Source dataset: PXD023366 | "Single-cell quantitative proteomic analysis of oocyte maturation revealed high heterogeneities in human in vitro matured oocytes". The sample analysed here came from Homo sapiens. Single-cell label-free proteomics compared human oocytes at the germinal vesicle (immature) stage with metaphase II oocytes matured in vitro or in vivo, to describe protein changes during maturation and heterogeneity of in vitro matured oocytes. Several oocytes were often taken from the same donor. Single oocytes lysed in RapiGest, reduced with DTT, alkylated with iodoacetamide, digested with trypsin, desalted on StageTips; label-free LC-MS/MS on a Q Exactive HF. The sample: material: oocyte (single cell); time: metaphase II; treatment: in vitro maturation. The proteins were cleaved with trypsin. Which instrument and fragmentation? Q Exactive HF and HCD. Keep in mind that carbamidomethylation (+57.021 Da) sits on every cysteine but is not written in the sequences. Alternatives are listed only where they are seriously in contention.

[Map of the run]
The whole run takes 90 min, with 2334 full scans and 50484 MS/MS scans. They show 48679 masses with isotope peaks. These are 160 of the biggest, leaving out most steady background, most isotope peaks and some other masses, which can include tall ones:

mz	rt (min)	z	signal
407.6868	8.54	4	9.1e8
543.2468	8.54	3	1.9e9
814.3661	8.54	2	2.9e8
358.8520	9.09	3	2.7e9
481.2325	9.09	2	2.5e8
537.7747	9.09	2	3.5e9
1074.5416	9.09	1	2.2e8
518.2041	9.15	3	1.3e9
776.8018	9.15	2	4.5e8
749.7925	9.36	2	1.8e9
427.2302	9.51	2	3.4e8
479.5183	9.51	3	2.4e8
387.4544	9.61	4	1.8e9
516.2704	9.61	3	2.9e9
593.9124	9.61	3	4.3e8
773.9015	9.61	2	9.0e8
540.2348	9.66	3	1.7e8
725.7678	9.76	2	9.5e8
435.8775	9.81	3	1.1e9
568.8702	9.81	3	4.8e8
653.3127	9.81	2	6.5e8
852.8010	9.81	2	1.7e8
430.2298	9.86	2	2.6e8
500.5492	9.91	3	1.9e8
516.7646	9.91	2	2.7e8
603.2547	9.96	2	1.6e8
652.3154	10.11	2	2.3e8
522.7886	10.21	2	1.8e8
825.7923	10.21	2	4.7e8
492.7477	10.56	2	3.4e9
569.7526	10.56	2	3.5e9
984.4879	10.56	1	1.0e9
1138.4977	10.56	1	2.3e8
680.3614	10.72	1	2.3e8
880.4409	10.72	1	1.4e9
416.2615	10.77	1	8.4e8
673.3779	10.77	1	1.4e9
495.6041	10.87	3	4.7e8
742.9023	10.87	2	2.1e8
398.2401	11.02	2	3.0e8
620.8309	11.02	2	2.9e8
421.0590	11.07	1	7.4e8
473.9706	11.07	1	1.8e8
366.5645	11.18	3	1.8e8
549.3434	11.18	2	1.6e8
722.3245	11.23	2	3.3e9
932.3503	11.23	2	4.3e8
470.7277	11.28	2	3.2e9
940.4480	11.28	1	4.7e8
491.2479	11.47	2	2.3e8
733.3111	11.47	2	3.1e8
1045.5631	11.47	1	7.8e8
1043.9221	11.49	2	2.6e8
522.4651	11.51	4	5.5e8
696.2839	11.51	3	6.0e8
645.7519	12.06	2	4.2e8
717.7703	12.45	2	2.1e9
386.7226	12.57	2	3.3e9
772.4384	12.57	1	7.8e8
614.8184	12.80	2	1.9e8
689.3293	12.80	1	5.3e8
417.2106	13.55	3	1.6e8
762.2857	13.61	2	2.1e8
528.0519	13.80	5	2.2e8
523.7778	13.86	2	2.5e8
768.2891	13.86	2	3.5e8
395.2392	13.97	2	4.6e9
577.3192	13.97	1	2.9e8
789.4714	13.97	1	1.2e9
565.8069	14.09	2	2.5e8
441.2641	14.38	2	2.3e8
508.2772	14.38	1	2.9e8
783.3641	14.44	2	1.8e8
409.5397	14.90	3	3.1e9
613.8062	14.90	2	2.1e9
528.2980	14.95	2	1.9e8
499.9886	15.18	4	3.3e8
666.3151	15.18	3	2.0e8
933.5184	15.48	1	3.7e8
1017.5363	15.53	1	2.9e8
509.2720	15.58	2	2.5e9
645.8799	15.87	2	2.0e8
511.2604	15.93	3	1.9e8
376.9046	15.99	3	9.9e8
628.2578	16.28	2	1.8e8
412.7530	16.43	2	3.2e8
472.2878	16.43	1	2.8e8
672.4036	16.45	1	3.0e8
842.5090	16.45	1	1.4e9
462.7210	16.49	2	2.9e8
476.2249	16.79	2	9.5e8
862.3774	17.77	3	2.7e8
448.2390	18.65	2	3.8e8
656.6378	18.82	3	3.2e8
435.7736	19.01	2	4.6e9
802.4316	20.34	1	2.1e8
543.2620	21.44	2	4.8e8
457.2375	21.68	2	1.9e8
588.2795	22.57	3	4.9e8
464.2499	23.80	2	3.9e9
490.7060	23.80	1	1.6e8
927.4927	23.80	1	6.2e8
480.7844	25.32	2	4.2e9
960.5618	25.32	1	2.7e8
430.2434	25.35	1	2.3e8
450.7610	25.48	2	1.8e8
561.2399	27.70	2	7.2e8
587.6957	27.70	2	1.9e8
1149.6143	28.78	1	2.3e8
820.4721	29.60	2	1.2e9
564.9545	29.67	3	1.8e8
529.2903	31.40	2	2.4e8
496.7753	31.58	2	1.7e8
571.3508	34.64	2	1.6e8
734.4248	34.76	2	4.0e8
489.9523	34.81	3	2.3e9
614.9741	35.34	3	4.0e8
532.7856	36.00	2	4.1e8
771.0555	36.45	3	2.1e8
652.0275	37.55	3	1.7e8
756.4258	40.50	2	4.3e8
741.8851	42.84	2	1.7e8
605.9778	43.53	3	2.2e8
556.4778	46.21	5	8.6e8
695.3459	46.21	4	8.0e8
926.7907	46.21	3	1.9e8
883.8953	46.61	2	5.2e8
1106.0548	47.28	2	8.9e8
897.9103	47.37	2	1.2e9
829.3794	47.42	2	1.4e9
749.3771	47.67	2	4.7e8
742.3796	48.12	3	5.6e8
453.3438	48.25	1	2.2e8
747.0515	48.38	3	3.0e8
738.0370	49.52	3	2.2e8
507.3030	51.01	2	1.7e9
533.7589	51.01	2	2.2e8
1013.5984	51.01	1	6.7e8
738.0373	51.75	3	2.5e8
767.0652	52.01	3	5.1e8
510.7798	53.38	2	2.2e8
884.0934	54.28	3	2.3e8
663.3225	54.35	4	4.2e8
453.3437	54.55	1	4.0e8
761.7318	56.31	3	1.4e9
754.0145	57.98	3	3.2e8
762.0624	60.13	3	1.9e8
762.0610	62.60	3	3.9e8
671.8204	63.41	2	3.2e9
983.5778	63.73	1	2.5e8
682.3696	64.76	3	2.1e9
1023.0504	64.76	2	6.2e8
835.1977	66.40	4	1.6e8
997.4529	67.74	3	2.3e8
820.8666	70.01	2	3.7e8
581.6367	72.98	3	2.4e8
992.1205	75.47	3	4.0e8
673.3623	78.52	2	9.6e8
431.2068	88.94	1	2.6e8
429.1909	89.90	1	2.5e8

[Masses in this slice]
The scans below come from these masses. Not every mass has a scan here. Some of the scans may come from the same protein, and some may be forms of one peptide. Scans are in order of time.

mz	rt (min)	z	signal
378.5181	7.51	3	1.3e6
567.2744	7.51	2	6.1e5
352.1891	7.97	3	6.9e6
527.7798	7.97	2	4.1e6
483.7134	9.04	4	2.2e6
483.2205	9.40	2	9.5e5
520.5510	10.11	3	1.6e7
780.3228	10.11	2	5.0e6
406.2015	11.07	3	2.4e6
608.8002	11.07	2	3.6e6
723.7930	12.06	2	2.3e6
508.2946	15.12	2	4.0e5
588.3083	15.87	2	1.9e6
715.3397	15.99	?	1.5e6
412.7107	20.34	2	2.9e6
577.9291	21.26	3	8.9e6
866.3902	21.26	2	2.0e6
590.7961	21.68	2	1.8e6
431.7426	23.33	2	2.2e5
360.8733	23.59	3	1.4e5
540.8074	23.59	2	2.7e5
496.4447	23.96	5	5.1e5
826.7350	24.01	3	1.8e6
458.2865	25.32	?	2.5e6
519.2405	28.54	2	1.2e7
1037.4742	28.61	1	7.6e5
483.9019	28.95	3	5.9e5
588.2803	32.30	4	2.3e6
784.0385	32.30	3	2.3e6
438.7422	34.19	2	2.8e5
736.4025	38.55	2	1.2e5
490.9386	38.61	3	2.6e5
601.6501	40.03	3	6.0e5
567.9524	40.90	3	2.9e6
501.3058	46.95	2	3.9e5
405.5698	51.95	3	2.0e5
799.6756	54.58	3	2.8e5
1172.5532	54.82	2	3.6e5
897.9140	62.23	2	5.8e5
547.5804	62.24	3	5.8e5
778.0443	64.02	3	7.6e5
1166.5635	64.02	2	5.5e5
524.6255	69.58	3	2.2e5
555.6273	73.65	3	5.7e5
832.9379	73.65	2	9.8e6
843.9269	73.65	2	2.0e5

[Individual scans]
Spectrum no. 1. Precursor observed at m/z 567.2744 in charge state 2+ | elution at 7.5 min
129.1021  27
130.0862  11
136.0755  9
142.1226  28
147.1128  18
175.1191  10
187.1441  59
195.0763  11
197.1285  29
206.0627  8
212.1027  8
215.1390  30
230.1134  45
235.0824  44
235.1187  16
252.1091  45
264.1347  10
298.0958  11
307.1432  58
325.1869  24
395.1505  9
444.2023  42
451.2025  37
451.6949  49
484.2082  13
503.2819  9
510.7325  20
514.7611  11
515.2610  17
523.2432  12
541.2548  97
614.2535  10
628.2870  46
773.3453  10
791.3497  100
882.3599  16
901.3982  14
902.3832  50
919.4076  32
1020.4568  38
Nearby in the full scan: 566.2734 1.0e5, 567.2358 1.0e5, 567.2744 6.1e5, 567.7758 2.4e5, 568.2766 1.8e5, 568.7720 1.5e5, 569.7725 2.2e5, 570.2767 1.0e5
Matched peaks:
  147.11 y1 +K
  307.14 y2 +C
  444.20 y3 +H
  541.25 y4 +P
  628.29 y5 +S
  791.35 y6 +Y
  919.41 y7 +Q
  1020.46 y8 +T
  510.73 y8²⁺
  215.14 b2 +IT
  129.10 y1-H2O
  130.09 y1-NH3
  523.24 y4-H2O
  773.35 y6-H2O
  901.40 y7-H2O
  902.38 y7-NH3
  451.20 y7-H2O²⁺
  451.69 y7-NH3²⁺
  197.13 b2-H2O
  325.19 b3-H2O
  187.14 a2
  212.10 int TQ-H2O
  230.11 int TQ
  235.12 int PH
  298.10 int HC
  395.15 int PHC
  136.08 immonium Y
Candidate: ITQYSPHCK
Assignment confidence: confident
Protein: L-lactate dehydrogenase A-like 6A (LDHAL6A, Q6ZMR3)

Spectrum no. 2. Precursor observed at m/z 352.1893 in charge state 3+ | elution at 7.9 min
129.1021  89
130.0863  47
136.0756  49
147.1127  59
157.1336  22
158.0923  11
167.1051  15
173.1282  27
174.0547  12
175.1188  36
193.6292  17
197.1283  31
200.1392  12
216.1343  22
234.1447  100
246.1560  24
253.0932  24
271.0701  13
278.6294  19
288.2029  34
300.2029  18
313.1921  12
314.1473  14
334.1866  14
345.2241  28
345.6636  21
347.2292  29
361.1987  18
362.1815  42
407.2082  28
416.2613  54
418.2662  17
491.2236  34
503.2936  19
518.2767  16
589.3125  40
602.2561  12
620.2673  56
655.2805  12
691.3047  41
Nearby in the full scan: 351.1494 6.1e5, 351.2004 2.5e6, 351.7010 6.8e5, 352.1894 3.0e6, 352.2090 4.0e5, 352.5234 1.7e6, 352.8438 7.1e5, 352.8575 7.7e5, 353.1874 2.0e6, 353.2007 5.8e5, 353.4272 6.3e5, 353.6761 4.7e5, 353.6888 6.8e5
Matched peaks:
  147.11 y1 +K
  234.14 y2 +S
  347.23 y3 +L
  418.27 y4 +A
  407.21 y7²⁺ +HEE
  129.10 y1-H2O
  130.09 y1-NH3
  216.13 y2-H2O
  361.20 b3-H2O
  362.18 b3-NH3
  491.22 b4-NH3
  620.27 b5-NH3
  691.30 b6-NH3
  345.66 b6-H2O²⁺
Candidate: QIHEEALSK
Assignment confidence: confident
Protein: Presequence protease, mitochondrial (PITRM1, Q5JRX3)

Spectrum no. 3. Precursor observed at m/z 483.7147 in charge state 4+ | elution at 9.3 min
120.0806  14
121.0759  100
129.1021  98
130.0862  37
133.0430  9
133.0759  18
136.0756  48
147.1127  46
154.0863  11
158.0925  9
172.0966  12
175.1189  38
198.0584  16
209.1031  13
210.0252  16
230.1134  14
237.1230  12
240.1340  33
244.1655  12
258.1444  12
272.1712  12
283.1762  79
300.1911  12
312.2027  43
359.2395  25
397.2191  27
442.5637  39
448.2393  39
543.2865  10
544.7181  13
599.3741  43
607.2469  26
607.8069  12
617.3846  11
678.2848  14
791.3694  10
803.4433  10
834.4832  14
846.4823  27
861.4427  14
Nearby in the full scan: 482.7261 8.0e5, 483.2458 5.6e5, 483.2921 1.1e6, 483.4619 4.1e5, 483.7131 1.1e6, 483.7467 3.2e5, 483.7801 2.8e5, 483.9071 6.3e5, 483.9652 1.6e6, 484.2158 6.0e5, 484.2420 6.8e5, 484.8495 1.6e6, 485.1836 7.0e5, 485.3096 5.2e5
Matched peaks:
  147.11 y1 +K
  861.44 y7
  129.10 y1-H2O
  130.09 y1-NH3
  258.14 y2-H2O
  136.08 immonium Y
Candidate: MM(+15.99)NGGHYTYSENRVEK
Assignment confidence: doubtful
Also possible: M(+15.99)MNGGHYTYSENRVEK [doubtful]
Protein: Parkinson disease protein 7 (PARK7, Q99497), if the peptide is right
Probably mixed in: GDRYDALR/2 at m/z 483.24, with y1 175.12, y3 359.24, b5 607.25, b6 678.28, b7 791.37

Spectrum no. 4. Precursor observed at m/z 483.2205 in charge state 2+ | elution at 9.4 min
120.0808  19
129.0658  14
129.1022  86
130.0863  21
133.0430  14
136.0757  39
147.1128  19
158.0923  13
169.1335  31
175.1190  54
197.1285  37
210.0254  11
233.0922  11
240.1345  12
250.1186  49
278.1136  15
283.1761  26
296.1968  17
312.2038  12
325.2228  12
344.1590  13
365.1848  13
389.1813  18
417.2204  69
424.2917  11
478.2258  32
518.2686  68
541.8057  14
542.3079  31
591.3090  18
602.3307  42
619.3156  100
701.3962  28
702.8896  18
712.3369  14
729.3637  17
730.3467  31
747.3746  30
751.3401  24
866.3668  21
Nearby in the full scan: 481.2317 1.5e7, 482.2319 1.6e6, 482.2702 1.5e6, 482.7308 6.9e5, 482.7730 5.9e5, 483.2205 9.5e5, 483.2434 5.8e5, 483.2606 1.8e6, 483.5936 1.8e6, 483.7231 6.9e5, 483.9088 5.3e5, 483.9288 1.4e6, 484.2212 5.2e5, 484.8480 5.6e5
Matched peaks:
  175.12 y1 +R
  478.23 y4 +SSE
  591.31 y5 +L
  751.34 y6 +C
  866.37 y7 +D
  158.09 y1-NH3
  133.04 immonium C(cam)
Candidate: VDCLSSER
Assignment confidence: fairly confident
Protein: Disks large-associated protein 5 (DLGAP5, Q15398)
Probably mixed in: NYKPVVQTTGNAR/3 at m/z 483.26, with b2 278.11, y4 417.22, y5 518.27, b5 602.33, y6 619.32, b6 701.40, y7 747.37

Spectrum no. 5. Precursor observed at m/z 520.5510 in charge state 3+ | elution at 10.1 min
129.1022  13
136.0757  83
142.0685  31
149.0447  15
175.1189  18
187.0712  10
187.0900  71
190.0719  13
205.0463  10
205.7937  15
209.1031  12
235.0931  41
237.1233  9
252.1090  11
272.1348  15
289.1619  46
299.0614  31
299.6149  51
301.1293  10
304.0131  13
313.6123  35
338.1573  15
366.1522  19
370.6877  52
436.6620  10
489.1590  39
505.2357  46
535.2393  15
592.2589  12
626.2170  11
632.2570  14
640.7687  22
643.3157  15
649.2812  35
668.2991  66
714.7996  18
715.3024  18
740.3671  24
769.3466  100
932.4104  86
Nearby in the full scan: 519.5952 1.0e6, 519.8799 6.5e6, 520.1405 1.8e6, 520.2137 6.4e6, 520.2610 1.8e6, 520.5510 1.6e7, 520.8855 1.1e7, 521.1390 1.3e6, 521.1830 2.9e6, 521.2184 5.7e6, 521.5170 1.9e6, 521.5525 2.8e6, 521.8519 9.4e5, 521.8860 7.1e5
Matched peaks:
  175.12 y1 +R
  289.16 y2 +N
  505.24 y4 +SE
  668.30 y5 +Y
  769.35 y6 +T
  932.41 y7 +Y
  535.24 y8²⁺ +H
  592.26 y10²⁺ +GG
  649.28 y11²⁺ +N
  714.80 y12²⁺ +M
  272.13 y2-NH3
  640.77 y11-NH3²⁺
  235.09 a2
  252.11 int GGH
  301.13 int HY
  366.15 int NGGH
  136.08 immonium Y
  715.30 y12²⁺ 13C
Candidate: MMNGGHYTYSENR
Assignment confidence: confident
Protein: Parkinson disease protein 7 (PARK7, Q99497)

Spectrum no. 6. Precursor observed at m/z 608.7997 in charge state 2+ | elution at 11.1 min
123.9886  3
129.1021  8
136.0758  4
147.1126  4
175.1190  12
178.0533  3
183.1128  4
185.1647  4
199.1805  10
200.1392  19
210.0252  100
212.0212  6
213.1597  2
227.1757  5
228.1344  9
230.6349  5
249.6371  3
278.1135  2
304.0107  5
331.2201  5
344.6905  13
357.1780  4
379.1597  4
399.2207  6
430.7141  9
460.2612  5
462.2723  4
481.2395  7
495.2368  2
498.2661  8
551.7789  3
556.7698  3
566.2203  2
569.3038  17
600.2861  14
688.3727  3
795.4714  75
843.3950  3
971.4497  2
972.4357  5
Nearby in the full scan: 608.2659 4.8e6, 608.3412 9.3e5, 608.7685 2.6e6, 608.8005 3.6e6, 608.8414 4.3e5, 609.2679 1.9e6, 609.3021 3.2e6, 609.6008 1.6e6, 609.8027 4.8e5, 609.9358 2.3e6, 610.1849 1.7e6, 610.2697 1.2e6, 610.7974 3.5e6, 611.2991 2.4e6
Matched peaks:
  175.12 y1 +R
  331.22 y2 +R
  460.26 y3 +E
  688.37 y5 +LD
  344.69 y5²⁺
  430.71 y7²⁺ +GD
  495.24 y8²⁺ +E
  551.78 y9²⁺ +L
  228.13 b2 +NL
  357.18 b3 +E
  843.40 y7-NH3
  971.45 y8-H2O
  972.44 y8-NH3
  200.14 a2
  600.29 parent-NH3²⁺
Candidate: NLEGDLDERR
Assignment confidence: confident
Protein: Cyclin-I2 (CCNI2, Q6ZMN8)

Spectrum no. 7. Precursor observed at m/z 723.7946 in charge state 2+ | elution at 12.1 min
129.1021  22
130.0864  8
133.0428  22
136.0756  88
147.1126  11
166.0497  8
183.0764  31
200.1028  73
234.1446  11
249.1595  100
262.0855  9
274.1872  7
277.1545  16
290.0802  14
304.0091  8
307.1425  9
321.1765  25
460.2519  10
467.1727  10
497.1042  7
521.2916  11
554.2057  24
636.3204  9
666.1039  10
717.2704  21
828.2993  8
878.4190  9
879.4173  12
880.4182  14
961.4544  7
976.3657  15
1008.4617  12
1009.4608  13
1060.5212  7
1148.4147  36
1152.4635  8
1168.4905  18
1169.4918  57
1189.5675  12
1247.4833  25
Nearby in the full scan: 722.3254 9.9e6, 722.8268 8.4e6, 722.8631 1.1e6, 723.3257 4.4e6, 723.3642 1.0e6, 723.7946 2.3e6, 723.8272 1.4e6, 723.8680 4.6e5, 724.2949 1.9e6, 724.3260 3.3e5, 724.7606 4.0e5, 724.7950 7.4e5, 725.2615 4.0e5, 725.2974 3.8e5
Matched peaks:
  147.11 y1 +K
  307.14 y2 +C
  467.17 y3 +C
  554.21 y4 +S
  717.27 y5 +Y
  976.37 y7 +MQ
  1148.41 y9 +GD
  1247.48 y10 +V
  200.10 b2 +AQ
  129.10 y1-H2O
  130.09 y1-NH3
  828.30 y6-NH3
  183.08 b2-NH3
  133.04 immonium C(cam)
  136.08 immonium Y
Candidate: AQVGDMQYSCCK
Assignment confidence: confident
Protein: Cyclin-I2 (CCNI2, Q6ZMN8)
Probably mixed in: YICENQDSISSK/2 at m/z 722.32, with y2 234.14, b2 277.15, y3 321.18, y5 521.29, y6 636.32, y8 878.42

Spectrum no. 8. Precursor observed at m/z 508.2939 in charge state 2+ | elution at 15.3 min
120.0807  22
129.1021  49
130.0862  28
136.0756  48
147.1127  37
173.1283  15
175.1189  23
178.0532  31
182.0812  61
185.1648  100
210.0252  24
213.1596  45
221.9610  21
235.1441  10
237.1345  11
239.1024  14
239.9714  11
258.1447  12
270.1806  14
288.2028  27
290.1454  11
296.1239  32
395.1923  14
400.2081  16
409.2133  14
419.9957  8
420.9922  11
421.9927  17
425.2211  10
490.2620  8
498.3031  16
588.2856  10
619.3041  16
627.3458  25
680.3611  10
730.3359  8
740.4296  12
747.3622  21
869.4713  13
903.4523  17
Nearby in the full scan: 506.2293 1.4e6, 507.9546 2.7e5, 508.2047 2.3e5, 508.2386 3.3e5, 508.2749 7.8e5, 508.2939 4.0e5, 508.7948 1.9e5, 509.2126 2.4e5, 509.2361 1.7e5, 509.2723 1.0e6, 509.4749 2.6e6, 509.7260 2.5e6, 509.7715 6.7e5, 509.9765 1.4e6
Matched peaks:
  147.11 y1 +K
  627.35 b5
  740.43 b6 +L
  869.47 b7 +E
  129.10 y1-H2O
  130.09 y1-NH3
  258.14 y2-H2O
Candidate: KLQEQLEK
Assignment confidence: tentative
Also possible: LRVELEEK [doubtful]
Probably mixed in: LGVQESDLR/2 at m/z 508.77, with y1 175.12, b3 270.18, y2 288.20, y4 490.26, y5 619.30, y6 747.36, y8 903.45

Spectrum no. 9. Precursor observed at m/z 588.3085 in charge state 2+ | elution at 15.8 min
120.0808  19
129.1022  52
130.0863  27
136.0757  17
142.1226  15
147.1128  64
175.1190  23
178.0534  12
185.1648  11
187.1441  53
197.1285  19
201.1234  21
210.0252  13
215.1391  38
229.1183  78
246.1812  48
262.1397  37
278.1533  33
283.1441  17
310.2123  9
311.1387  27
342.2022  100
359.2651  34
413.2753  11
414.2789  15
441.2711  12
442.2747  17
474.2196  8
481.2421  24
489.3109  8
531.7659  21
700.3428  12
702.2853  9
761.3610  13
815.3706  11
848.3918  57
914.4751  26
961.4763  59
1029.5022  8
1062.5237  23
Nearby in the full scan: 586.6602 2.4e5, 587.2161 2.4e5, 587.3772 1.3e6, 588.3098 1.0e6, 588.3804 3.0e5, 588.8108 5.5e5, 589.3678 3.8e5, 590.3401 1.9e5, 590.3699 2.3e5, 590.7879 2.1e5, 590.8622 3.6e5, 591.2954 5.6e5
Matched peaks:
  147.11 y1 +K
  262.14 y2 +D
  474.22 y4 +PD
  761.36 y6 +MR
  848.39 y7 +S
  961.48 y8 +L
  481.24 y8²⁺
  1062.52 y9 +T
  531.77 y9²⁺
  215.14 b2 +LT
  914.48 b8
  1029.50 b9 +D
  129.10 y1-H2O
  130.09 y1-NH3
  197.13 b2-H2O
  310.21 b3-H2O
  187.14 a2
  201.12 int LS
Candidate: LTLSMRPDDK
Assignment confidence: confident
Protein: Presequence protease, mitochondrial (PITRM1, Q5JRX3)

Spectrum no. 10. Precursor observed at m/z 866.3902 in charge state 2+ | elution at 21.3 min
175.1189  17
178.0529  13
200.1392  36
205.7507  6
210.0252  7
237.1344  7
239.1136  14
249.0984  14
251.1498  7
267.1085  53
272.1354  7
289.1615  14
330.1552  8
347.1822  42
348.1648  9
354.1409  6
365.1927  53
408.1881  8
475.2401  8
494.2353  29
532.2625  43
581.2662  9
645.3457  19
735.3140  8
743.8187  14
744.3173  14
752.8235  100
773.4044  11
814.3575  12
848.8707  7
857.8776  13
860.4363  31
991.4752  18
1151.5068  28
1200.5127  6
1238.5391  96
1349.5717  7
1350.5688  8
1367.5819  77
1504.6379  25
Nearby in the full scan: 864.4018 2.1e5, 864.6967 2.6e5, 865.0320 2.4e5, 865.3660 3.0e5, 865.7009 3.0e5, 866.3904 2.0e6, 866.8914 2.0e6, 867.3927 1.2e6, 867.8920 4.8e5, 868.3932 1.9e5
Matched peaks:
  175.12 y1 +R
  289.16 y2 +N
  475.24 y3 +W
  532.26 y4 +G
  645.35 y5 +I
  773.40 y6 +Q
  860.44 y7 +S
  991.48 y8 +M
  1151.51 y9 +C
  1238.54 y10 +S
  1367.58 y11 +E
  1504.64 y12 +H
  752.82 y12²⁺
  365.19 b3 +NIH
  494.24 b4 +E
  581.27 b5 +S
  1200.51 b10
  272.14 y2-NH3
  1349.57 y11-H2O
  743.82 y12-H2O²⁺
  744.32 y12-NH3²⁺
  347.18 b3-H2O
  348.16 b3-NH3
  200.14 a2
  857.88 parent-NH3²⁺
  239.11 int HE-CO
  249.10 int HE-H2O
  251.15 int IH
  267.11 int HE
  354.14 int HES
  1350.57 y11-H2O 13C
Candidate: NIHESCMSQIGWNR
Assignment confidence: confident
Protein: Glucose-6-phosphate 1-dehydrogenase (G6PD, P11413)

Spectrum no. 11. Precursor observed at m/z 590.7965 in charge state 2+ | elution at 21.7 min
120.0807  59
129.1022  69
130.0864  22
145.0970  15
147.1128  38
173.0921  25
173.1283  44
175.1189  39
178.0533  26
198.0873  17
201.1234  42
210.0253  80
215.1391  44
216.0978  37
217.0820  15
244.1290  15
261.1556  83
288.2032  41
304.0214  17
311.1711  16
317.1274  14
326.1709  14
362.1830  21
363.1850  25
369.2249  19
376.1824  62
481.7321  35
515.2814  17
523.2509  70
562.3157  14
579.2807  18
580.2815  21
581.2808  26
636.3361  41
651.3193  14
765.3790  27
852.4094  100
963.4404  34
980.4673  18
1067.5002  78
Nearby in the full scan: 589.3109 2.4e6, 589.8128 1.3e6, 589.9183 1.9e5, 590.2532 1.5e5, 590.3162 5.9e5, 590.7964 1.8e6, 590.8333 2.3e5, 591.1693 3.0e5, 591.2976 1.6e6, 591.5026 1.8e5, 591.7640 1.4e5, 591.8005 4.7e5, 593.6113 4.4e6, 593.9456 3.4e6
Matched peaks:
  147.11 y1 +K
  261.16 y2 +N
  376.18 y3 +D
  523.25 y4 +F
  636.34 y5 +L
  765.38 y6 +E
  852.41 y7 +S
  980.47 y8 +Q
  1067.50 y9 +S
  201.12 b2 +IS
  129.10 y1-H2O
  130.09 y1-NH3
  244.13 y2-NH3
  963.44 y8-NH3
  481.73 y8-H2O²⁺
  311.17 b3-H2O
  173.13 a2
  198.09 int SQ-H2O
  216.10 int SQ
  217.08 int SE
  120.08 immonium F
Candidate: ISQSELFDNK
Assignment confidence: confident
Protein: Disks large-associated protein 5 (DLGAP5, Q15398)

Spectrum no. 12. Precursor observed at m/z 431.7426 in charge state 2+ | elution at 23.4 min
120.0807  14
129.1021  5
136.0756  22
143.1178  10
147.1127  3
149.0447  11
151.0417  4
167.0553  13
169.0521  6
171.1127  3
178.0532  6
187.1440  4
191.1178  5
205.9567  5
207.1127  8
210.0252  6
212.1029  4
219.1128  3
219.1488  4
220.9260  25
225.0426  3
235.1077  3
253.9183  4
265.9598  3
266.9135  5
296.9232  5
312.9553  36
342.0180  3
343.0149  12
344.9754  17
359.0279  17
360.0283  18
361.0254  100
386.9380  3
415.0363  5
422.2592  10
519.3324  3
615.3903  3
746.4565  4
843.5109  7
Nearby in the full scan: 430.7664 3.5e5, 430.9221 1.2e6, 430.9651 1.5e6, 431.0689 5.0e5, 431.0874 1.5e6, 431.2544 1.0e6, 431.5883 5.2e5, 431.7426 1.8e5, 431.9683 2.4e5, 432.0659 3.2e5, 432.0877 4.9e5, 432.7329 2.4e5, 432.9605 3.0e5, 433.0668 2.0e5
Matched peaks:
  136.08 immonium Y
Candidate: LNPSYIR
Assignment confidence: doubtful
Protein: Tetratricopeptide repeat protein 1 (TTC1, Q99614), if the peptide is right

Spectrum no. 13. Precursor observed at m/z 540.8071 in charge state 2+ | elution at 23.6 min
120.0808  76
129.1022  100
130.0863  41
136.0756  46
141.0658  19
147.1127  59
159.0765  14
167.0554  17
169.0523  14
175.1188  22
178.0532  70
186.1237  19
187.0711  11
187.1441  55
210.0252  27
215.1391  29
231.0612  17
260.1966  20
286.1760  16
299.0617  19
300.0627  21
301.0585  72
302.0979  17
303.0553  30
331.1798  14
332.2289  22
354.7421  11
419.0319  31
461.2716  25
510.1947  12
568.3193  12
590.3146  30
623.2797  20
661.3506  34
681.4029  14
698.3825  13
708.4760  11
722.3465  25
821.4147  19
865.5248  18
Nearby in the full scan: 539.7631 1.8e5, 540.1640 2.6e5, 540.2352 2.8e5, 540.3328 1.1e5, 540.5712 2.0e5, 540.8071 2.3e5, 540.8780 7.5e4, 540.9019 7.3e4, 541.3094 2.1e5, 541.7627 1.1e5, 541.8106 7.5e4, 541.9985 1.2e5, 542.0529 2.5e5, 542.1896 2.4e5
Matched peaks:
  147.11 y1 +K
  260.20 y2 +L
  708.48 y6
  354.74 y6²⁺
  231.06 b2 +DD
  302.10 b3 +A
  510.19 b5 +AH
  623.28 b6 +L
  722.35 b7 +V
  821.41 b8 +V
  129.10 y1-H2O
  130.09 y1-NH3
Candidate: DDAAHLVVLK
Assignment confidence: confident
Protein: Cerebral cavernous malformations 2 protein (CCM2, Q9BSQ5)

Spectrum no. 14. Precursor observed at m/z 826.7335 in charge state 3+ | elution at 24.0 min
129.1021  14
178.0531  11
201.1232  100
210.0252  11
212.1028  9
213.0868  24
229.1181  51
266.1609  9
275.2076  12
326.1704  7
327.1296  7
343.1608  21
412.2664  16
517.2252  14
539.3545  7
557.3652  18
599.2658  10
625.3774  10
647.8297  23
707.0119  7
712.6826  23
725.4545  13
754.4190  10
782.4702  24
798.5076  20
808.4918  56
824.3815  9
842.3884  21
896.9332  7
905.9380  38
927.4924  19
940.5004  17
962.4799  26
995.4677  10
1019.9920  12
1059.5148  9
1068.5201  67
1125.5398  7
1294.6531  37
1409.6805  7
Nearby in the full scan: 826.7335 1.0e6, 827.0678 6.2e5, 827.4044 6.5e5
Matched peaks:
  275.21 y2 +KK
  412.27 y3 +H
  625.38 y5 +NV
  754.42 y6 +E
  940.50 y7 +W
  1294.65 y10 +PEQ
  647.83 y10²⁺
  1409.68 y11 +D
  905.94 y15²⁺
  962.48 y16²⁺ +I
  1019.99 y17²⁺ +D
  1068.52 y18²⁺ +P
  712.68 y18³⁺
  1125.54 y19²⁺ +N
  229.12 b2 +DL
  343.16 b3 +N
  129.10 y1-H2O
  896.93 y15-H2O²⁺
  1059.51 y18-H2O²⁺
  201.12 a2
  212.10 int NP
  213.09 int PD
  266.16 int HK
  326.17 int PDI
  327.13 int NPD
  599.27 int PDIGTD
Candidate: DLNPDIGTDKDPEQWENVHKK
Assignment confidence: confident
Protein: L-lactate dehydrogenase A-like 6A (LDHAL6A, Q6ZMR3)

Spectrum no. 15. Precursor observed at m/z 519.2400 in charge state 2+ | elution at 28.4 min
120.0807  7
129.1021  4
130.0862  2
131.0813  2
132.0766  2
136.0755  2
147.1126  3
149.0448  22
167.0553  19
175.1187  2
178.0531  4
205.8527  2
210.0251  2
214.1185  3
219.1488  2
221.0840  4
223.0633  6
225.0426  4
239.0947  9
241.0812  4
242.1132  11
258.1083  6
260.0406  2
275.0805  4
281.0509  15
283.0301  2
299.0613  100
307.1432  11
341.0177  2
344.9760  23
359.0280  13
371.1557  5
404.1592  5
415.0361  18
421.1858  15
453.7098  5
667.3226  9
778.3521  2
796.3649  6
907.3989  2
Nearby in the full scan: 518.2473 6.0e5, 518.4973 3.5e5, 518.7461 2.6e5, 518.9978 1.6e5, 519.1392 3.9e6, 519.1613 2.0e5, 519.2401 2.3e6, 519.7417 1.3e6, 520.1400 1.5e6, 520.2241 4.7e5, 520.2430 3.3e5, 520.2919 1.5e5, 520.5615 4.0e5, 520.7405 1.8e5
Matched peaks:
  147.11 y1 +K
  307.14 y2 +C
  421.19 y3 +N
  667.32 y5 +FV
  796.36 y6 +E
  242.11 b2 +(+42.01)-AQ
  371.16 b3 +E
  129.10 y1-H2O
  130.09 y1-NH3
  404.16 y3-NH3
  778.35 y6-H2O
  907.40 y7-NH3
  453.71 y7-H2O²⁺
  214.12 a2
  120.08 immonium F
Candidate: (+42.01)-AQEFVNCK
Assignment confidence: confident
Protein: Glutaredoxin-1 (GLRX, P35754)

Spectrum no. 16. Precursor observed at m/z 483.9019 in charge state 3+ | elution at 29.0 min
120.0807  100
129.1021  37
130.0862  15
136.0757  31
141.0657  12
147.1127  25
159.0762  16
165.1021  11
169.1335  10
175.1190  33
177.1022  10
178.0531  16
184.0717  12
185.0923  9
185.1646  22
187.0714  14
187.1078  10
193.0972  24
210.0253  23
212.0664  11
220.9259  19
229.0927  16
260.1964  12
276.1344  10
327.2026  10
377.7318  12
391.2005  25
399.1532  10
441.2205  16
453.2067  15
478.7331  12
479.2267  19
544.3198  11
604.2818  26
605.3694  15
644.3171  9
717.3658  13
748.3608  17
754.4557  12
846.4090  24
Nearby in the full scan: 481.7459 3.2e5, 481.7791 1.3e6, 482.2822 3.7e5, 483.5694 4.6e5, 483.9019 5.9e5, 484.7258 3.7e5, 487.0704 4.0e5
Matched peaks:
  175.12 y1 +R
  441.22 y3 +HE
  604.28 y4 +Y
  717.37 y5 +I
  846.41 y6 +E
  229.09 b2 +NN
  478.73 y7-H2O²⁺
  479.23 y7-NH3²⁺
  212.07 b2-NH3
  276.13 int FQ
  120.08 immonium F
  136.08 immonium Y
Candidate: NNVFQEIYHER via the M+1 peak
Assignment confidence: confident
Protein: Serine/threonine-protein kinase 31 (STK31, Q9BXU1)

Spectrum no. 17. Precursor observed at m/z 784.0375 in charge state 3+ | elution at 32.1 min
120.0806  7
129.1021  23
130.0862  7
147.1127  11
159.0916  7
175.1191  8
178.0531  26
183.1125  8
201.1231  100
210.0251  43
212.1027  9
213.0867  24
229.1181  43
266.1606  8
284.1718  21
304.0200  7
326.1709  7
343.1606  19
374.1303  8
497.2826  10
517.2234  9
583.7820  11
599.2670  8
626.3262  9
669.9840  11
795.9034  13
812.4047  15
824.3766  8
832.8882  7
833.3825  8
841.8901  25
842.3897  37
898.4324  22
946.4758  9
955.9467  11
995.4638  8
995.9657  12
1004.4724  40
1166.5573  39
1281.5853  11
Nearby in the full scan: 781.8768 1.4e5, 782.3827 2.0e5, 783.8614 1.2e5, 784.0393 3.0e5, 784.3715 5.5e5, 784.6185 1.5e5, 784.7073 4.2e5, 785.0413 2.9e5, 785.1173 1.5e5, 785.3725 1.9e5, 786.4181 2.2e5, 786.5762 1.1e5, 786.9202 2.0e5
Against scan 14, this peptide measures about 128.09 Da lighter. Shared peaks include that scan's b2 and b3. Shifted by that mass: scan 14's y3 to 284.17 (y2 here), y5 to 497.28 (y4 here), y6 to 626.33 (y5 here), y7 to 812.40 (y6 here), y10 to 1166.56 (y9 here).
Matched peaks:
  147.11 y1 +K
  284.17 y2 +H
  497.28 y4 +NV
  626.33 y5 +E
  812.40 y6 +W
  1166.56 y9 +PEQ
  583.78 y9²⁺
  841.89 y14²⁺
  898.43 y15²⁺ +I
  955.95 y16²⁺ +D
  1004.47 y17²⁺ +P
  669.98 y17³⁺
  229.12 b2 +DL
  343.16 b3 +N
  1281.59 b12
  129.10 y1-H2O
  130.09 y1-NH3
  266.16 y2-H2O
  832.89 y14-H2O²⁺
  833.38 y14-NH3²⁺
  995.46 y17-H2O²⁺
  995.97 y17-NH3²⁺
  201.12 a2
  212.10 int NP
  213.09 int PD
  326.17 int PDI
  599.27 int PDIGTD
  159.09 immonium W
  842.39 y14²⁺ 13C
Candidate: DLNPDIGTDKDPEQWENVHK
Assignment confidence: confident
Protein: L-lactate dehydrogenase A-like 6A (LDHAL6A, Q6ZMR3)

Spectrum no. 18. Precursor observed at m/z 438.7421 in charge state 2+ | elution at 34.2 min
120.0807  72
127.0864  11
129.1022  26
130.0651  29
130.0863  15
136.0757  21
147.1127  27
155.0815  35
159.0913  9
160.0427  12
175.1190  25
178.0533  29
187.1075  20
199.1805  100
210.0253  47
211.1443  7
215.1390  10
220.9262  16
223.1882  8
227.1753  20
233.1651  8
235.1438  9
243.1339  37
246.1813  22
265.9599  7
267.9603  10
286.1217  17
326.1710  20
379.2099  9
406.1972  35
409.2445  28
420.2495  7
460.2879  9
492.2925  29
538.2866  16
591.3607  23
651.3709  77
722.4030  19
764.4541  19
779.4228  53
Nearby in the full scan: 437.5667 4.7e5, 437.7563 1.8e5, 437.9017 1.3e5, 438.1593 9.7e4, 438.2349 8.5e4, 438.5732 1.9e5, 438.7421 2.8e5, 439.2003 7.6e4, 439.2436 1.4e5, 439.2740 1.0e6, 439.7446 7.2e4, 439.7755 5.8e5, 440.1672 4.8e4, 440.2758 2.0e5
Matched peaks:
  175.12 y1 +R
  379.21 y3 +FG
  492.29 y4 +L
  591.36 y5 +V
  722.40 y6 +M
  779.42 y7 +G
  155.08 b2 +PG
  286.12 b3 +M
  127.09 a2
  120.08 immonium F
Candidate: PGMVLFGR
Assignment confidence: confident
Protein: Diacylglycerol lipase-beta (DAGLB, Q8NCG7)

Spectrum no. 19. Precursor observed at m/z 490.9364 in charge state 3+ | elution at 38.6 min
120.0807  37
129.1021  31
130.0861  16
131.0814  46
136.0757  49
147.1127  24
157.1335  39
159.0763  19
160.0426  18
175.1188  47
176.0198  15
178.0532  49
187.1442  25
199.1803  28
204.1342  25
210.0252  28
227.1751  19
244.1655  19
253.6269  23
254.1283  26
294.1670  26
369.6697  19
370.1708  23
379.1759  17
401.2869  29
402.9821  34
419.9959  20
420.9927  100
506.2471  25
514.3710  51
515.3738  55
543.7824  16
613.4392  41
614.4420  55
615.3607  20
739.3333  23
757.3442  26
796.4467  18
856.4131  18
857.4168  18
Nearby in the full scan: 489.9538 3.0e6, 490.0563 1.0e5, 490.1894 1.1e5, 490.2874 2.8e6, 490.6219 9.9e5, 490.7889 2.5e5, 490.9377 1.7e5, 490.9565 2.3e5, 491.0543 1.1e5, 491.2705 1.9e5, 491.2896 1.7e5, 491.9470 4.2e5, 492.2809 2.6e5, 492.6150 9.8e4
Matched peaks:
  147.11 y1 +K
  204.13 y2 +G
  543.78 y9²⁺
  159.08 b2 +SA
  129.10 y1-H2O
  130.09 y1-NH3
  131.08 a2
  244.17 a3
  120.08 immonium F
Candidate: SALLFQHEDLIGK
Assignment confidence: fairly confident
Protein: Piwi-like protein 1 (PIWIL1, Q96J94)
Probably mixed in: RHPDYSVVLLLR/3 at m/z 489.95, with y1 175.12, b2 294.17, y3 401.29, b4 506.25, y4 514.37, y5 613.44

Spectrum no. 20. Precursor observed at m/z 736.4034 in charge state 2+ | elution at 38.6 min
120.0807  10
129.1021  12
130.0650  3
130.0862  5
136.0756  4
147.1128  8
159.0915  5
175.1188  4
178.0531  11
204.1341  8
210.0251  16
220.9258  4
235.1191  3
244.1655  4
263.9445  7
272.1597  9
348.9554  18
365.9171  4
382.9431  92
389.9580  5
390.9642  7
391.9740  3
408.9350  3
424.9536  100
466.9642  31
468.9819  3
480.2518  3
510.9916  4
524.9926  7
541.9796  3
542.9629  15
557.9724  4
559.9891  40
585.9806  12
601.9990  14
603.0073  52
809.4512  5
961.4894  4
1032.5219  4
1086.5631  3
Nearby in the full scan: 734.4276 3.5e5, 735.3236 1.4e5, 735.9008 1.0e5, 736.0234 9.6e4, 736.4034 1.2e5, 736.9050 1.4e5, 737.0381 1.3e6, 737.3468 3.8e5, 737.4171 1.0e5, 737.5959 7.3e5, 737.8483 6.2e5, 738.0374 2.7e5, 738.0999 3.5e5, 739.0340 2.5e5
Matched peaks:
  147.11 y1 +K
  204.13 y2 +G
  1086.56 y9
  272.16 b3 +SAL
  129.10 y1-H2O
  130.09 y1-NH3
  244.17 a3
  120.08 immonium F
Candidate: SALLFQHEDLIGK via the M+1 peak
Assignment confidence: tentative
Also possible: LASRAQGRAQMGPK via the M+1 peak [doubtful]
Protein: Piwi-like protein 1 (PIWIL1, Q96J94), if the peptide is right

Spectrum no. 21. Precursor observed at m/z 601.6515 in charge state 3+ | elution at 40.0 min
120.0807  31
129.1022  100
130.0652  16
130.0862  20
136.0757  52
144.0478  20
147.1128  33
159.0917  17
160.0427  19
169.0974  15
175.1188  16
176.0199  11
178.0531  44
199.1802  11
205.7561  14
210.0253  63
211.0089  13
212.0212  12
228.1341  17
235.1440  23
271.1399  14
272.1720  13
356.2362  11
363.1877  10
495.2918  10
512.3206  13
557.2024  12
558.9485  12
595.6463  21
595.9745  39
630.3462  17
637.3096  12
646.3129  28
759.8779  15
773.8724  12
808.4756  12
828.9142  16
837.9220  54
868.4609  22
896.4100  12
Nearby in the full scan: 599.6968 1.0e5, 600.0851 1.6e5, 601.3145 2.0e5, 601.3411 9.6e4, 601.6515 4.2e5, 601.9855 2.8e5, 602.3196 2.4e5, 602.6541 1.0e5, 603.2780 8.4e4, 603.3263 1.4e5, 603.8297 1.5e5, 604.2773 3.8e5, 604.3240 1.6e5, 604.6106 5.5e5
Matched peaks:
  147.11 y1 +K
  363.19 y3 +SE
  630.35 y6 +PAV
  896.41 y8 +D(+37.96)L
  646.31 y13²⁺
  759.88 y15²⁺ +NL
  837.92 y17²⁺ +GV
  558.95 y17³⁺
  512.32 b5
  808.48 b9
  828.91 b17²⁺
  129.10 y1-H2O
  130.09 y1-NH3
  637.31 y13-H2O²⁺
  169.10 b2-NH3
  495.29 b5-NH3
  595.65 parent-H2O³⁺
  595.97 parent-NH3³⁺
  271.14 int GVN
Candidate: KGVNLPGAAVDLPAVSEK, carrying a potassium ion in place of a proton (+37.956 Da) at an undetermined site
Assignment confidence: tentative
Protein: Pyruvate kinase PKM (PKM, P14618), if the peptide is right

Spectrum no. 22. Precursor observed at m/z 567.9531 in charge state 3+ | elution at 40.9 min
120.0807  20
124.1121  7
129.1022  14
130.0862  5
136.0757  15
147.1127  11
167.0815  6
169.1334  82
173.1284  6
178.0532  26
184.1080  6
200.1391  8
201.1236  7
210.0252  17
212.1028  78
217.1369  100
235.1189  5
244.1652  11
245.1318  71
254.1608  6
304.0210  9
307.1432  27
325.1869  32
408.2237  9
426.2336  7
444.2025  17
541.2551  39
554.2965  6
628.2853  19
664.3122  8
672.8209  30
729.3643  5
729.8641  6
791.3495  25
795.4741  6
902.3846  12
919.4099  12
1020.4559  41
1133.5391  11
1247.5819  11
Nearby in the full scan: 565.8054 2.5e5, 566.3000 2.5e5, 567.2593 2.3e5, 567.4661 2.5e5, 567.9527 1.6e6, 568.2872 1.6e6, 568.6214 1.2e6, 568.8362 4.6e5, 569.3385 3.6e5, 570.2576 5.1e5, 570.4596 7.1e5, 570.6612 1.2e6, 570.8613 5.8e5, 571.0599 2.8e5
Compared with scan 1, this peptide measures about 568.30 Da heavier. Shared peaks include that scan's y1, y2, y3, y4, y5, y6, y7 and y8.
Matched peaks:
  147.11 y1 +K
  307.14 y2 +C
  444.20 y3 +H
  541.26 y4 +P
  628.29 y5 +S
  791.35 y6 +Y
  919.41 y7 +Q
  1020.46 y8 +T
  1133.54 y9 +I
  1247.58 y10 +N
  672.82 y11²⁺ +P
  729.36 y12²⁺ +I
  245.13 b2 +LM
  129.10 y1-H2O
  130.09 y1-NH3
  902.38 y7-NH3
  664.31 y11-NH3²⁺
  217.14 a2
  184.11 int PN-CO
  212.10 int PN
  235.12 int PH
  325.19 int IPN
  426.23 int PNIT
  554.30 int PNITQ
  136.08 immonium Y
  729.86 y12²⁺ 13C
Candidate: LMIPNITQYSPHCK
Assignment confidence: confident
Protein: L-lactate dehydrogenase A-like 6A (LDHAL6A, Q6ZMR3)

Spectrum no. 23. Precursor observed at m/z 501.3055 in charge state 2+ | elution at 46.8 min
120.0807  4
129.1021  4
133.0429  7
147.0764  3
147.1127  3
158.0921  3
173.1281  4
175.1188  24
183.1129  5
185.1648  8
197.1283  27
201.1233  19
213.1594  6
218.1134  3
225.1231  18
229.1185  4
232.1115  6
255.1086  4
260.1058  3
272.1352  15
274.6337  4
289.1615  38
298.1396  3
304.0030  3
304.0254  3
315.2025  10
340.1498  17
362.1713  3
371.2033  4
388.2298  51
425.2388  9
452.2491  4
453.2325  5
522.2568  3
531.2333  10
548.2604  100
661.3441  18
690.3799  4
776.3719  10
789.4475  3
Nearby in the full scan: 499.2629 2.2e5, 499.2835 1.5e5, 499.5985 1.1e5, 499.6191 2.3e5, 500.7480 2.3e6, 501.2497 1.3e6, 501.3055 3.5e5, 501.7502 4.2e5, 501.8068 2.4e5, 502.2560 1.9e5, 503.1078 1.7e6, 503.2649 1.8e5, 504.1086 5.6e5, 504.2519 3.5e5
Matched peaks:
  147.11 y1 +K
  315.20 y3 +PA
  690.38 y6 +FDI
  789.45 y7 +V
  213.16 b2 +VL
  129.10 y1-H2O
  201.12 y2-NH3
  185.16 a2
  120.08 immonium F
Candidate: VLVFDIPAK
Assignment confidence: fairly confident
Protein: WD repeat-containing protein 54 (WDR54, Q9H977)

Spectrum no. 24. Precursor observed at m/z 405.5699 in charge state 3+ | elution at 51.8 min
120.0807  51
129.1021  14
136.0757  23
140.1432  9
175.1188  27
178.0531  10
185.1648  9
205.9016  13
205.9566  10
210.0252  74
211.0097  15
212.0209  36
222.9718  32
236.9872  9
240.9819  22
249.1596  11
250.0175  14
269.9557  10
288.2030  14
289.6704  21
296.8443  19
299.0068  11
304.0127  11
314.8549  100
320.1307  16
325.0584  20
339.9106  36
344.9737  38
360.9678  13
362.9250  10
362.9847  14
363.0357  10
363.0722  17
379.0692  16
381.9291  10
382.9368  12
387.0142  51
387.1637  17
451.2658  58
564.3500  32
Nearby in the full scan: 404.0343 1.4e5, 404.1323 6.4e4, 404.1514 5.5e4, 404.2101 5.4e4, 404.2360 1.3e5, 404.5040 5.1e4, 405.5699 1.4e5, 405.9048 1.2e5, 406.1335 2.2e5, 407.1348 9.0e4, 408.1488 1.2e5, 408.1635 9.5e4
Matched peaks:
  175.12 y1 +R
  288.20 y2 +L
  451.27 y3 +Y
  564.35 y4 +L
  120.08 immonium F
  136.08 immonium Y
Candidate: FKDFLLYLR
Assignment confidence: fairly confident
Protein: N-acetyllactosaminide beta-1,3-N-acetylglucosaminyltransferase 2 (B3GNT2, Q9NY97)

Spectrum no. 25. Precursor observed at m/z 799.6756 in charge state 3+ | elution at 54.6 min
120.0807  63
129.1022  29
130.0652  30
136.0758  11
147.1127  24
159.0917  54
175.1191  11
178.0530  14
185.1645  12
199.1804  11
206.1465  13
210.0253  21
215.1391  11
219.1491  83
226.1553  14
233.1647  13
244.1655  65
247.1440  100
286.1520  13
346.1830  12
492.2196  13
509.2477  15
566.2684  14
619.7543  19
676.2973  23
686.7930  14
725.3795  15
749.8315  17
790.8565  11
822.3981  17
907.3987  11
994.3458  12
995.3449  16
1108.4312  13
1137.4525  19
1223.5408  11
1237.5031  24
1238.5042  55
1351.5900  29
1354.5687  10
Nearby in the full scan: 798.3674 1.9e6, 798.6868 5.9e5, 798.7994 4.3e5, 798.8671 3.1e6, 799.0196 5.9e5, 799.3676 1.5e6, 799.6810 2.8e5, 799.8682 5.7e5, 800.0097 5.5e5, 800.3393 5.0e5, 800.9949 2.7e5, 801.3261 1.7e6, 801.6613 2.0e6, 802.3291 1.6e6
Matched peaks:
  175.12 y1 +R
  346.18 y3 +GN
  509.25 y4 +Y
  226.16 b2 +KP
  822.40 b7
  492.22 y4-NH3
  120.08 immonium F
  136.08 immonium Y
Candidate: KPGMFFNPEESELDLTYGNR and an iron(III) ion in place of three protons (+52.911 Da), position not fixed by the fragments
Assignment confidence: tentative
Protein: Glucose-6-phosphate 1-dehydrogenase (G6PD, P11413), if the peptide is right

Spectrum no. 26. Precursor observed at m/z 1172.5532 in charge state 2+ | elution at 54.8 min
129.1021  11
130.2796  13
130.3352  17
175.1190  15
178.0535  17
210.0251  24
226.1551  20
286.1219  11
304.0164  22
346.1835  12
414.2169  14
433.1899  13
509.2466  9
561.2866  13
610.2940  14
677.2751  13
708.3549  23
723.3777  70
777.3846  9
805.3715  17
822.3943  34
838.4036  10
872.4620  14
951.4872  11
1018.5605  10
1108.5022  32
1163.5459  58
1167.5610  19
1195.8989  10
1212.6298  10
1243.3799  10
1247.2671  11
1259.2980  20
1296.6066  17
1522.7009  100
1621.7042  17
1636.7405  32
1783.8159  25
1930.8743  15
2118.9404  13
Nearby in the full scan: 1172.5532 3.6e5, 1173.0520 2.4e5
Matched peaks:
  175.12 y1 +R
  346.18 y3 +GN
  509.25 y4 +Y
  610.29 y5 +T
  723.38 y6 +L
  838.40 y7 +D
  951.49 y8 +L
  1167.56 y10 +SE
  1296.61 y11 +E
  1522.70 y13 +PE
  1636.74 y14 +N
  1783.82 y15 +F
  1930.87 y16 +F
  2118.94 y18 +GM
  1108.50 y19²⁺ +P
  226.16 b2 +KP
  414.22 b4 +GM
  561.29 b5 +F
  708.35 b6 +F
  822.39 b7 +N
  805.37 b7-NH3
  1163.55 parent-H2O²⁺
  286.12 int PGM
  433.19 int PGMF
Candidate: KPGMFFNPEESELDLTYGNR
Assignment confidence: confident
Protein: Glucose-6-phosphate 1-dehydrogenase (G6PD, P11413)

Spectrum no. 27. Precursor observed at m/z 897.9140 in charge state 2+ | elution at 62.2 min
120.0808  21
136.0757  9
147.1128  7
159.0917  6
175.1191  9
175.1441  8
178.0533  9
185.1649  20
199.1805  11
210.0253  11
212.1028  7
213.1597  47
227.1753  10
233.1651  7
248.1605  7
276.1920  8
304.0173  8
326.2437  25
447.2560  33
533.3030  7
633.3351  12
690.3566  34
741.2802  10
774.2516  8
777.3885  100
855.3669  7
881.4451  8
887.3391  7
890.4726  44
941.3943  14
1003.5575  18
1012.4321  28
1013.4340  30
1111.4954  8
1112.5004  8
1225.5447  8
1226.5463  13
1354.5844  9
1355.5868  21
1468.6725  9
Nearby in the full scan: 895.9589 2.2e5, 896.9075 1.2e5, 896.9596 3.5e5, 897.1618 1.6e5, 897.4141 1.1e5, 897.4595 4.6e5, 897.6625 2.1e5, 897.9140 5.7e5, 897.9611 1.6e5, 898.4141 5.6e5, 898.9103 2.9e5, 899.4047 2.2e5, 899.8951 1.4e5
Matched peaks: none
Candidate: none found

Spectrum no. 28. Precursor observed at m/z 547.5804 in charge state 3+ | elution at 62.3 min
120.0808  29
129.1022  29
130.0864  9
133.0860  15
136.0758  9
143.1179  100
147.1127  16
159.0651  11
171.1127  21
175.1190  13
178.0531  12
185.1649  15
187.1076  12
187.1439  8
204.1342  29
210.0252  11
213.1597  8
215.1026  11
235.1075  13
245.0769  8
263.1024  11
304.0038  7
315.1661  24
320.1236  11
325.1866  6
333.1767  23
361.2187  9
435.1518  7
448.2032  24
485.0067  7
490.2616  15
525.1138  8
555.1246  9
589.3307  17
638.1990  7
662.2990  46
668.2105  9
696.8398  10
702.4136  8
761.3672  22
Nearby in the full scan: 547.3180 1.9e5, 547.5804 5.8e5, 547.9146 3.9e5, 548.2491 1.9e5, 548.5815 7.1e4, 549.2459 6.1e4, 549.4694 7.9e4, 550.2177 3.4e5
Matched peaks:
  147.11 y1 +K
  204.13 y2 +G
  333.18 y3 +E
  448.20 y4 +D
  662.30 y6 +DV
  761.37 y7 +V
  171.11 b2 +GL
  555.12 b5 +SD(+52.91)E
  668.21 b6 +L
  129.10 y1-H2O
  130.09 y1-NH3
  187.11 y2-NH3
  315.17 y3-H2O
  143.12 a2
  185.16 int LV-CO
  213.16 int LV
  215.10 int VD
  245.08 int DE
Candidate: GLSDELVLVDVDEGK and an iron(III) ion in place of three protons (+52.911 Da), position not fixed by the fragments
Assignment confidence: fairly confident
Protein: L-lactate dehydrogenase A-like 6A (LDHAL6A, Q6ZMR3)

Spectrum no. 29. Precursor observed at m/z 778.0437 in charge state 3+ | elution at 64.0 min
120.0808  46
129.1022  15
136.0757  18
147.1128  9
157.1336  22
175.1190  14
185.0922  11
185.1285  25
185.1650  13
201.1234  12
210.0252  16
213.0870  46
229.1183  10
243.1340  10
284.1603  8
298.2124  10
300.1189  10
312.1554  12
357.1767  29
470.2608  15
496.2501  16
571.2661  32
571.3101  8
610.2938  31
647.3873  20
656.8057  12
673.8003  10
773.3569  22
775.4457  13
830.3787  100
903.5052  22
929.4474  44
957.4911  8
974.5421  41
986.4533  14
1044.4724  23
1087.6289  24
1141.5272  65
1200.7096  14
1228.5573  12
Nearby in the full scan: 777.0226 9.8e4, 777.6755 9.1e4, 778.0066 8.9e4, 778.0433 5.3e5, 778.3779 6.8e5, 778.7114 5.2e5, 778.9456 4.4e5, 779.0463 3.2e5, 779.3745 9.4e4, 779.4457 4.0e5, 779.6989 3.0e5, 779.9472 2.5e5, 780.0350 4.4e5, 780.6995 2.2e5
Matched peaks:
  175.12 y1 +R
  496.25 y4 +GYT
  610.29 y5 +N
  773.36 y6 +Y
  830.38 y7 +G
  929.45 y8 +V
  1044.47 y9 +D
  1141.53 y10 +P
  571.27 y10²⁺
  1228.56 y11 +S
  185.13 b2 +AL
  298.21 b3 +I
  571.31 b6 +ESG
  957.49 b10
  157.13 a2
  185.09 int SP
  213.09 int PD
  243.13 int IE
  300.12 int SPD
  312.16 int PDV
  120.08 immonium F
  136.08 immonium Y
Candidate: ALIESGLGTDFSPDVGYNGYTR
Assignment confidence: confident
Protein: Presequence protease, mitochondrial (PITRM1, Q5JRX3)
Probably mixed in: DLQLLAQQPIYVR/2 at m/z 778.94, with b2 229.12, b3 357.18, b4 470.26, y5 647.39, y6 775.45, y7 903.51, y8 974.54, y9 1087.63, y10 1200.71

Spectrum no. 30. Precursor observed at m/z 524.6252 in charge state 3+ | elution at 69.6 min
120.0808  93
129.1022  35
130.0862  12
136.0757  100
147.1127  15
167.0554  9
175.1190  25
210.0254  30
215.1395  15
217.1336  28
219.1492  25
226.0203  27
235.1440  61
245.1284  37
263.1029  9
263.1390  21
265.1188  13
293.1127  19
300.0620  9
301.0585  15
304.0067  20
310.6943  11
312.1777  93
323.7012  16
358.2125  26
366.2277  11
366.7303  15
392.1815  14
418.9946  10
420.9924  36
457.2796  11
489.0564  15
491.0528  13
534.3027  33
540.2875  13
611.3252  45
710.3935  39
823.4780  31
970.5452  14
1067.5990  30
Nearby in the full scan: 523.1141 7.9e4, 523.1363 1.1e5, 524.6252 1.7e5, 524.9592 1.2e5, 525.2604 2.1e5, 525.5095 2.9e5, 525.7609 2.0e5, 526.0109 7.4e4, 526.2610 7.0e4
Matched peaks:
  175.12 y1 +R
  312.18 y2 +H
  540.29 y4 +LD
  611.33 y5 +A
  710.39 y6 +V
  823.48 y7 +L
  970.55 y8 +F
  1067.60 y9 +P
  534.30 y9²⁺
  263.14 b2 +VY
  392.18 b3 +E
  245.13 b2-H2O
  235.14 a2
  265.12 int YE-CO
  293.11 int YE
  358.21 int LPF
  457.28 int PFLV
  120.08 immonium F
  136.08 immonium Y
Candidate: VYELPFLVALDHR
Assignment confidence: confident
Protein: Diacylglycerol lipase-beta (DAGLB, Q8NCG7)

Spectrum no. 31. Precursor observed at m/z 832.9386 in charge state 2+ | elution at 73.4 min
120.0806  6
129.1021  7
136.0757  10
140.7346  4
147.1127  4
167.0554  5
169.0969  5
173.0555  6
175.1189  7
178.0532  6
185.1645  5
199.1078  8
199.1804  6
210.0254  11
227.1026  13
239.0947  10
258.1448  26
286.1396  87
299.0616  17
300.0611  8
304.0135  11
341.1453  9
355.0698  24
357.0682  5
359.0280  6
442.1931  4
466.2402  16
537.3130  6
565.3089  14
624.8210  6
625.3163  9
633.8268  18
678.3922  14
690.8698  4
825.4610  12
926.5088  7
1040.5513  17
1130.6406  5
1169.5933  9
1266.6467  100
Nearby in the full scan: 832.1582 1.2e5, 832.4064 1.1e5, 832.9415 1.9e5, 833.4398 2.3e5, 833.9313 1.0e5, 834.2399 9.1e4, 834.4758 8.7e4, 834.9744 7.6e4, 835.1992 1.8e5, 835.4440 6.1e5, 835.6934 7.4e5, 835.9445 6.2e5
Matched peaks:
  175.12 y1 +R
  466.24 y4 +GYA
  565.31 y5 +V
  678.39 y6 +I
  825.46 y7 +F
  926.51 y8 +T
  1040.55 y9 +N
  1169.59 y10 +E
  1266.65 y11 +P
  633.83 y11²⁺
  173.06 b2 +DG
  286.14 b3 +L
  625.32 b6 +LPE
  624.82 y11-H2O²⁺
  258.14 a3
  199.11 int PE-CO
  227.10 int PE
  341.15 int PEN
  442.19 int PENT
  120.08 immonium F
  136.08 immonium Y
Candidate: DGLLPENTFIVGYAR
Assignment confidence: confident
Protein: Glucose-6-phosphate 1-dehydrogenase (G6PD, P11413)

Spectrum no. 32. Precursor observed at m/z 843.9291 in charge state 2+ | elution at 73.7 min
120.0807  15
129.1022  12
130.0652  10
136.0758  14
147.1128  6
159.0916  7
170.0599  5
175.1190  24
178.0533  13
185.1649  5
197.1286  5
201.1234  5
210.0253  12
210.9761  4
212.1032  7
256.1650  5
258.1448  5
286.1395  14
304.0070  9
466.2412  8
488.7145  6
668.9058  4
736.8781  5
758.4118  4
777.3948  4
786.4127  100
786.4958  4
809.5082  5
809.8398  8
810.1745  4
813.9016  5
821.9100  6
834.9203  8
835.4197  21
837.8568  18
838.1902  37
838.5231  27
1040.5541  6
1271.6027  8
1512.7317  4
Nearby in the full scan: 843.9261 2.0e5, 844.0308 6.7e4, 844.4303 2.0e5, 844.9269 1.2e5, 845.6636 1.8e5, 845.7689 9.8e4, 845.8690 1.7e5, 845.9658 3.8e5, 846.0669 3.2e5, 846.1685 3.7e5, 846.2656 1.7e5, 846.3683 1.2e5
Matched peaks:
  175.12 y1 +R
  466.24 y4 +GYA
  1040.55 y9
  786.41 y14²⁺
  286.14 b3 +DGL
  1512.73 b14
  1271.60 y11-NH3
  258.14 a3
  834.92 parent-H2O²⁺
  835.42 parent-NH3²⁺
  120.08 immonium F
  136.08 immonium Y
Candidate: DGLLPENTFIVGYAR with a sodium ion in place of a proton (+21.982 Da) (unlocalised)
Assignment confidence: tentative
Protein: Glucose-6-phosphate 1-dehydrogenase (G6PD, P11413), if the peptide is right

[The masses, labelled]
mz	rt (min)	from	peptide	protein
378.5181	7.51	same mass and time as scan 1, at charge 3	ITQYSPHCK	LDHAL6A
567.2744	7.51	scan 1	ITQYSPHCK	LDHAL6A
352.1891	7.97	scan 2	QIHEEALSK	PITRM1
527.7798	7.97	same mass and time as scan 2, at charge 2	QIHEEALSK	PITRM1
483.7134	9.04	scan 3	MM(+15.99)NGGHYTYSENRVEK (only a guess)	PARK7, if the peptide is right
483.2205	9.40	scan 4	VDCLSSER	DLGAP5
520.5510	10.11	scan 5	MMNGGHYTYSENR	PARK7
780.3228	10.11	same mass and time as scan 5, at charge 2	MMNGGHYTYSENR	PARK7
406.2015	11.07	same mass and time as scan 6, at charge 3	NLEGDLDERR	CCNI2
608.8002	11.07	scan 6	NLEGDLDERR	CCNI2
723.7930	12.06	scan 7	AQVGDMQYSCCK	CCNI2
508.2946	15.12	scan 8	KLQEQLEK (uncertain)	-
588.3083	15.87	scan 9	LTLSMRPDDK	PITRM1
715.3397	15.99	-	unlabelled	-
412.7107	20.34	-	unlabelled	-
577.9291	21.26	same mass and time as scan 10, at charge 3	NIHESCMSQIGWNR	G6PD
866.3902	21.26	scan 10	NIHESCMSQIGWNR	G6PD
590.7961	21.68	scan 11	ISQSELFDNK	DLGAP5
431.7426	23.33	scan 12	LNPSYIR (only a guess)	TTC1, if the peptide is right
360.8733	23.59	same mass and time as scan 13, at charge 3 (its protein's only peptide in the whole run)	DDAAHLVVLK	CCM2 (rests on one peptide)
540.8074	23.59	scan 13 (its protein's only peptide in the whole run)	DDAAHLVVLK	CCM2 (rests on one peptide)
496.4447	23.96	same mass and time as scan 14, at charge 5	DLNPDIGTDKDPEQWENVHKK	LDHAL6A
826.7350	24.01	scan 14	DLNPDIGTDKDPEQWENVHKK	LDHAL6A
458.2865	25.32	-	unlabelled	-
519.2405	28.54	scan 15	(+42.01)-AQEFVNCK	GLRX
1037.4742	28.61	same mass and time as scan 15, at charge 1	(+42.01)-AQEFVNCK	GLRX
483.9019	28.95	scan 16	NNVFQEIYHER via the M+1 peak	STK31
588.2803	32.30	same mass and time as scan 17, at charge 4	DLNPDIGTDKDPEQWENVHK	LDHAL6A
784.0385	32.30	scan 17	DLNPDIGTDKDPEQWENVHK	LDHAL6A
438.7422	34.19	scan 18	PGMVLFGR	DAGLB
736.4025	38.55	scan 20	SALLFQHEDLIGK via the M+1 peak (only a guess)	PIWIL1, if the peptide is right
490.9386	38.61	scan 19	SALLFQHEDLIGK	PIWIL1
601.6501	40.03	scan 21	KGVNLPGAAVDLPAVSEK with a potassium ion in place of a proton (+37.956 Da); the site is not settled (only a guess)	PKM, if the peptide is right
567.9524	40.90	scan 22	LMIPNITQYSPHCK	LDHAL6A
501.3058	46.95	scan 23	VLVFDIPAK	WDR54
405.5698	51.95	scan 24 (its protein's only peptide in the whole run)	FKDFLLYLR	B3GNT2 (rests on one peptide)
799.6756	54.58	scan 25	KPGMFFNPEESELDLTYGNR and an iron(III) ion in place of three protons (+52.911 Da), position not fixed by the fragments (only a guess)	G6PD, if the peptide is right
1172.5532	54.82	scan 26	KPGMFFNPEESELDLTYGNR	G6PD
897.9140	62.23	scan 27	unlabelled	-
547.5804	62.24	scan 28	GLSDELVLVDVDEGK, carrying an iron(III) ion in place of three protons (+52.911 Da) at an undetermined site	LDHAL6A
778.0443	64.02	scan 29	ALIESGLGTDFSPDVGYNGYTR	PITRM1
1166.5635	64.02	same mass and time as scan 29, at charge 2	ALIESGLGTDFSPDVGYNGYTR	PITRM1
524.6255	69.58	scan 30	VYELPFLVALDHR	DAGLB
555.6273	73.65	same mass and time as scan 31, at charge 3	DGLLPENTFIVGYAR	G6PD
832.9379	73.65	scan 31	DGLLPENTFIVGYAR	G6PD
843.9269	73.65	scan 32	DGLLPENTFIVGYAR, carrying a sodium ion in place of a proton (+21.982 Da) at an undetermined site (only a guess)	G6PD, if the peptide is right

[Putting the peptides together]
- Scans 1, 14, 17, 22 and 28: 5 peptides of L-lactate dehydrogenase A-like 6A (LDHAL6A, Q6ZMR3). These scans cover residues 43-57, 119-132 and 213-233 of its 332 residues.
- Scans 2, 9 and 29: 3 peptides of Presequence protease, mitochondrial (PITRM1, Q5JRX3). These scans cover residues 279-287, 364-385 and 500-509 of its 1037 residues.
- Scans 4 and 11: 2 peptides of Disks large-associated protein 5 (DLGAP5, Q15398). These scans cover residues 716-723 and 786-795 of its 846 residues.
- Scans 6 and 7: 2 peptides of Cyclin-I2 (CCNI2, Q6ZMN8). These scans cover residues 112-121 and 334-345 of its 369 residues.
- Scans 10, 26 and 31: 3 peptides of Glucose-6-phosphate 1-dehydrogenase (G6PD, P11413). These scans cover residues 58-72, 153-166 and 408-427 of its 515 residues. Scans 25 and 32 may belong here too.
- Scans 18 and 30: 2 peptides of Diacylglycerol lipase-beta (DAGLB, Q8NCG7). These scans cover residues 2-9 and 353-365 of its 672 residues.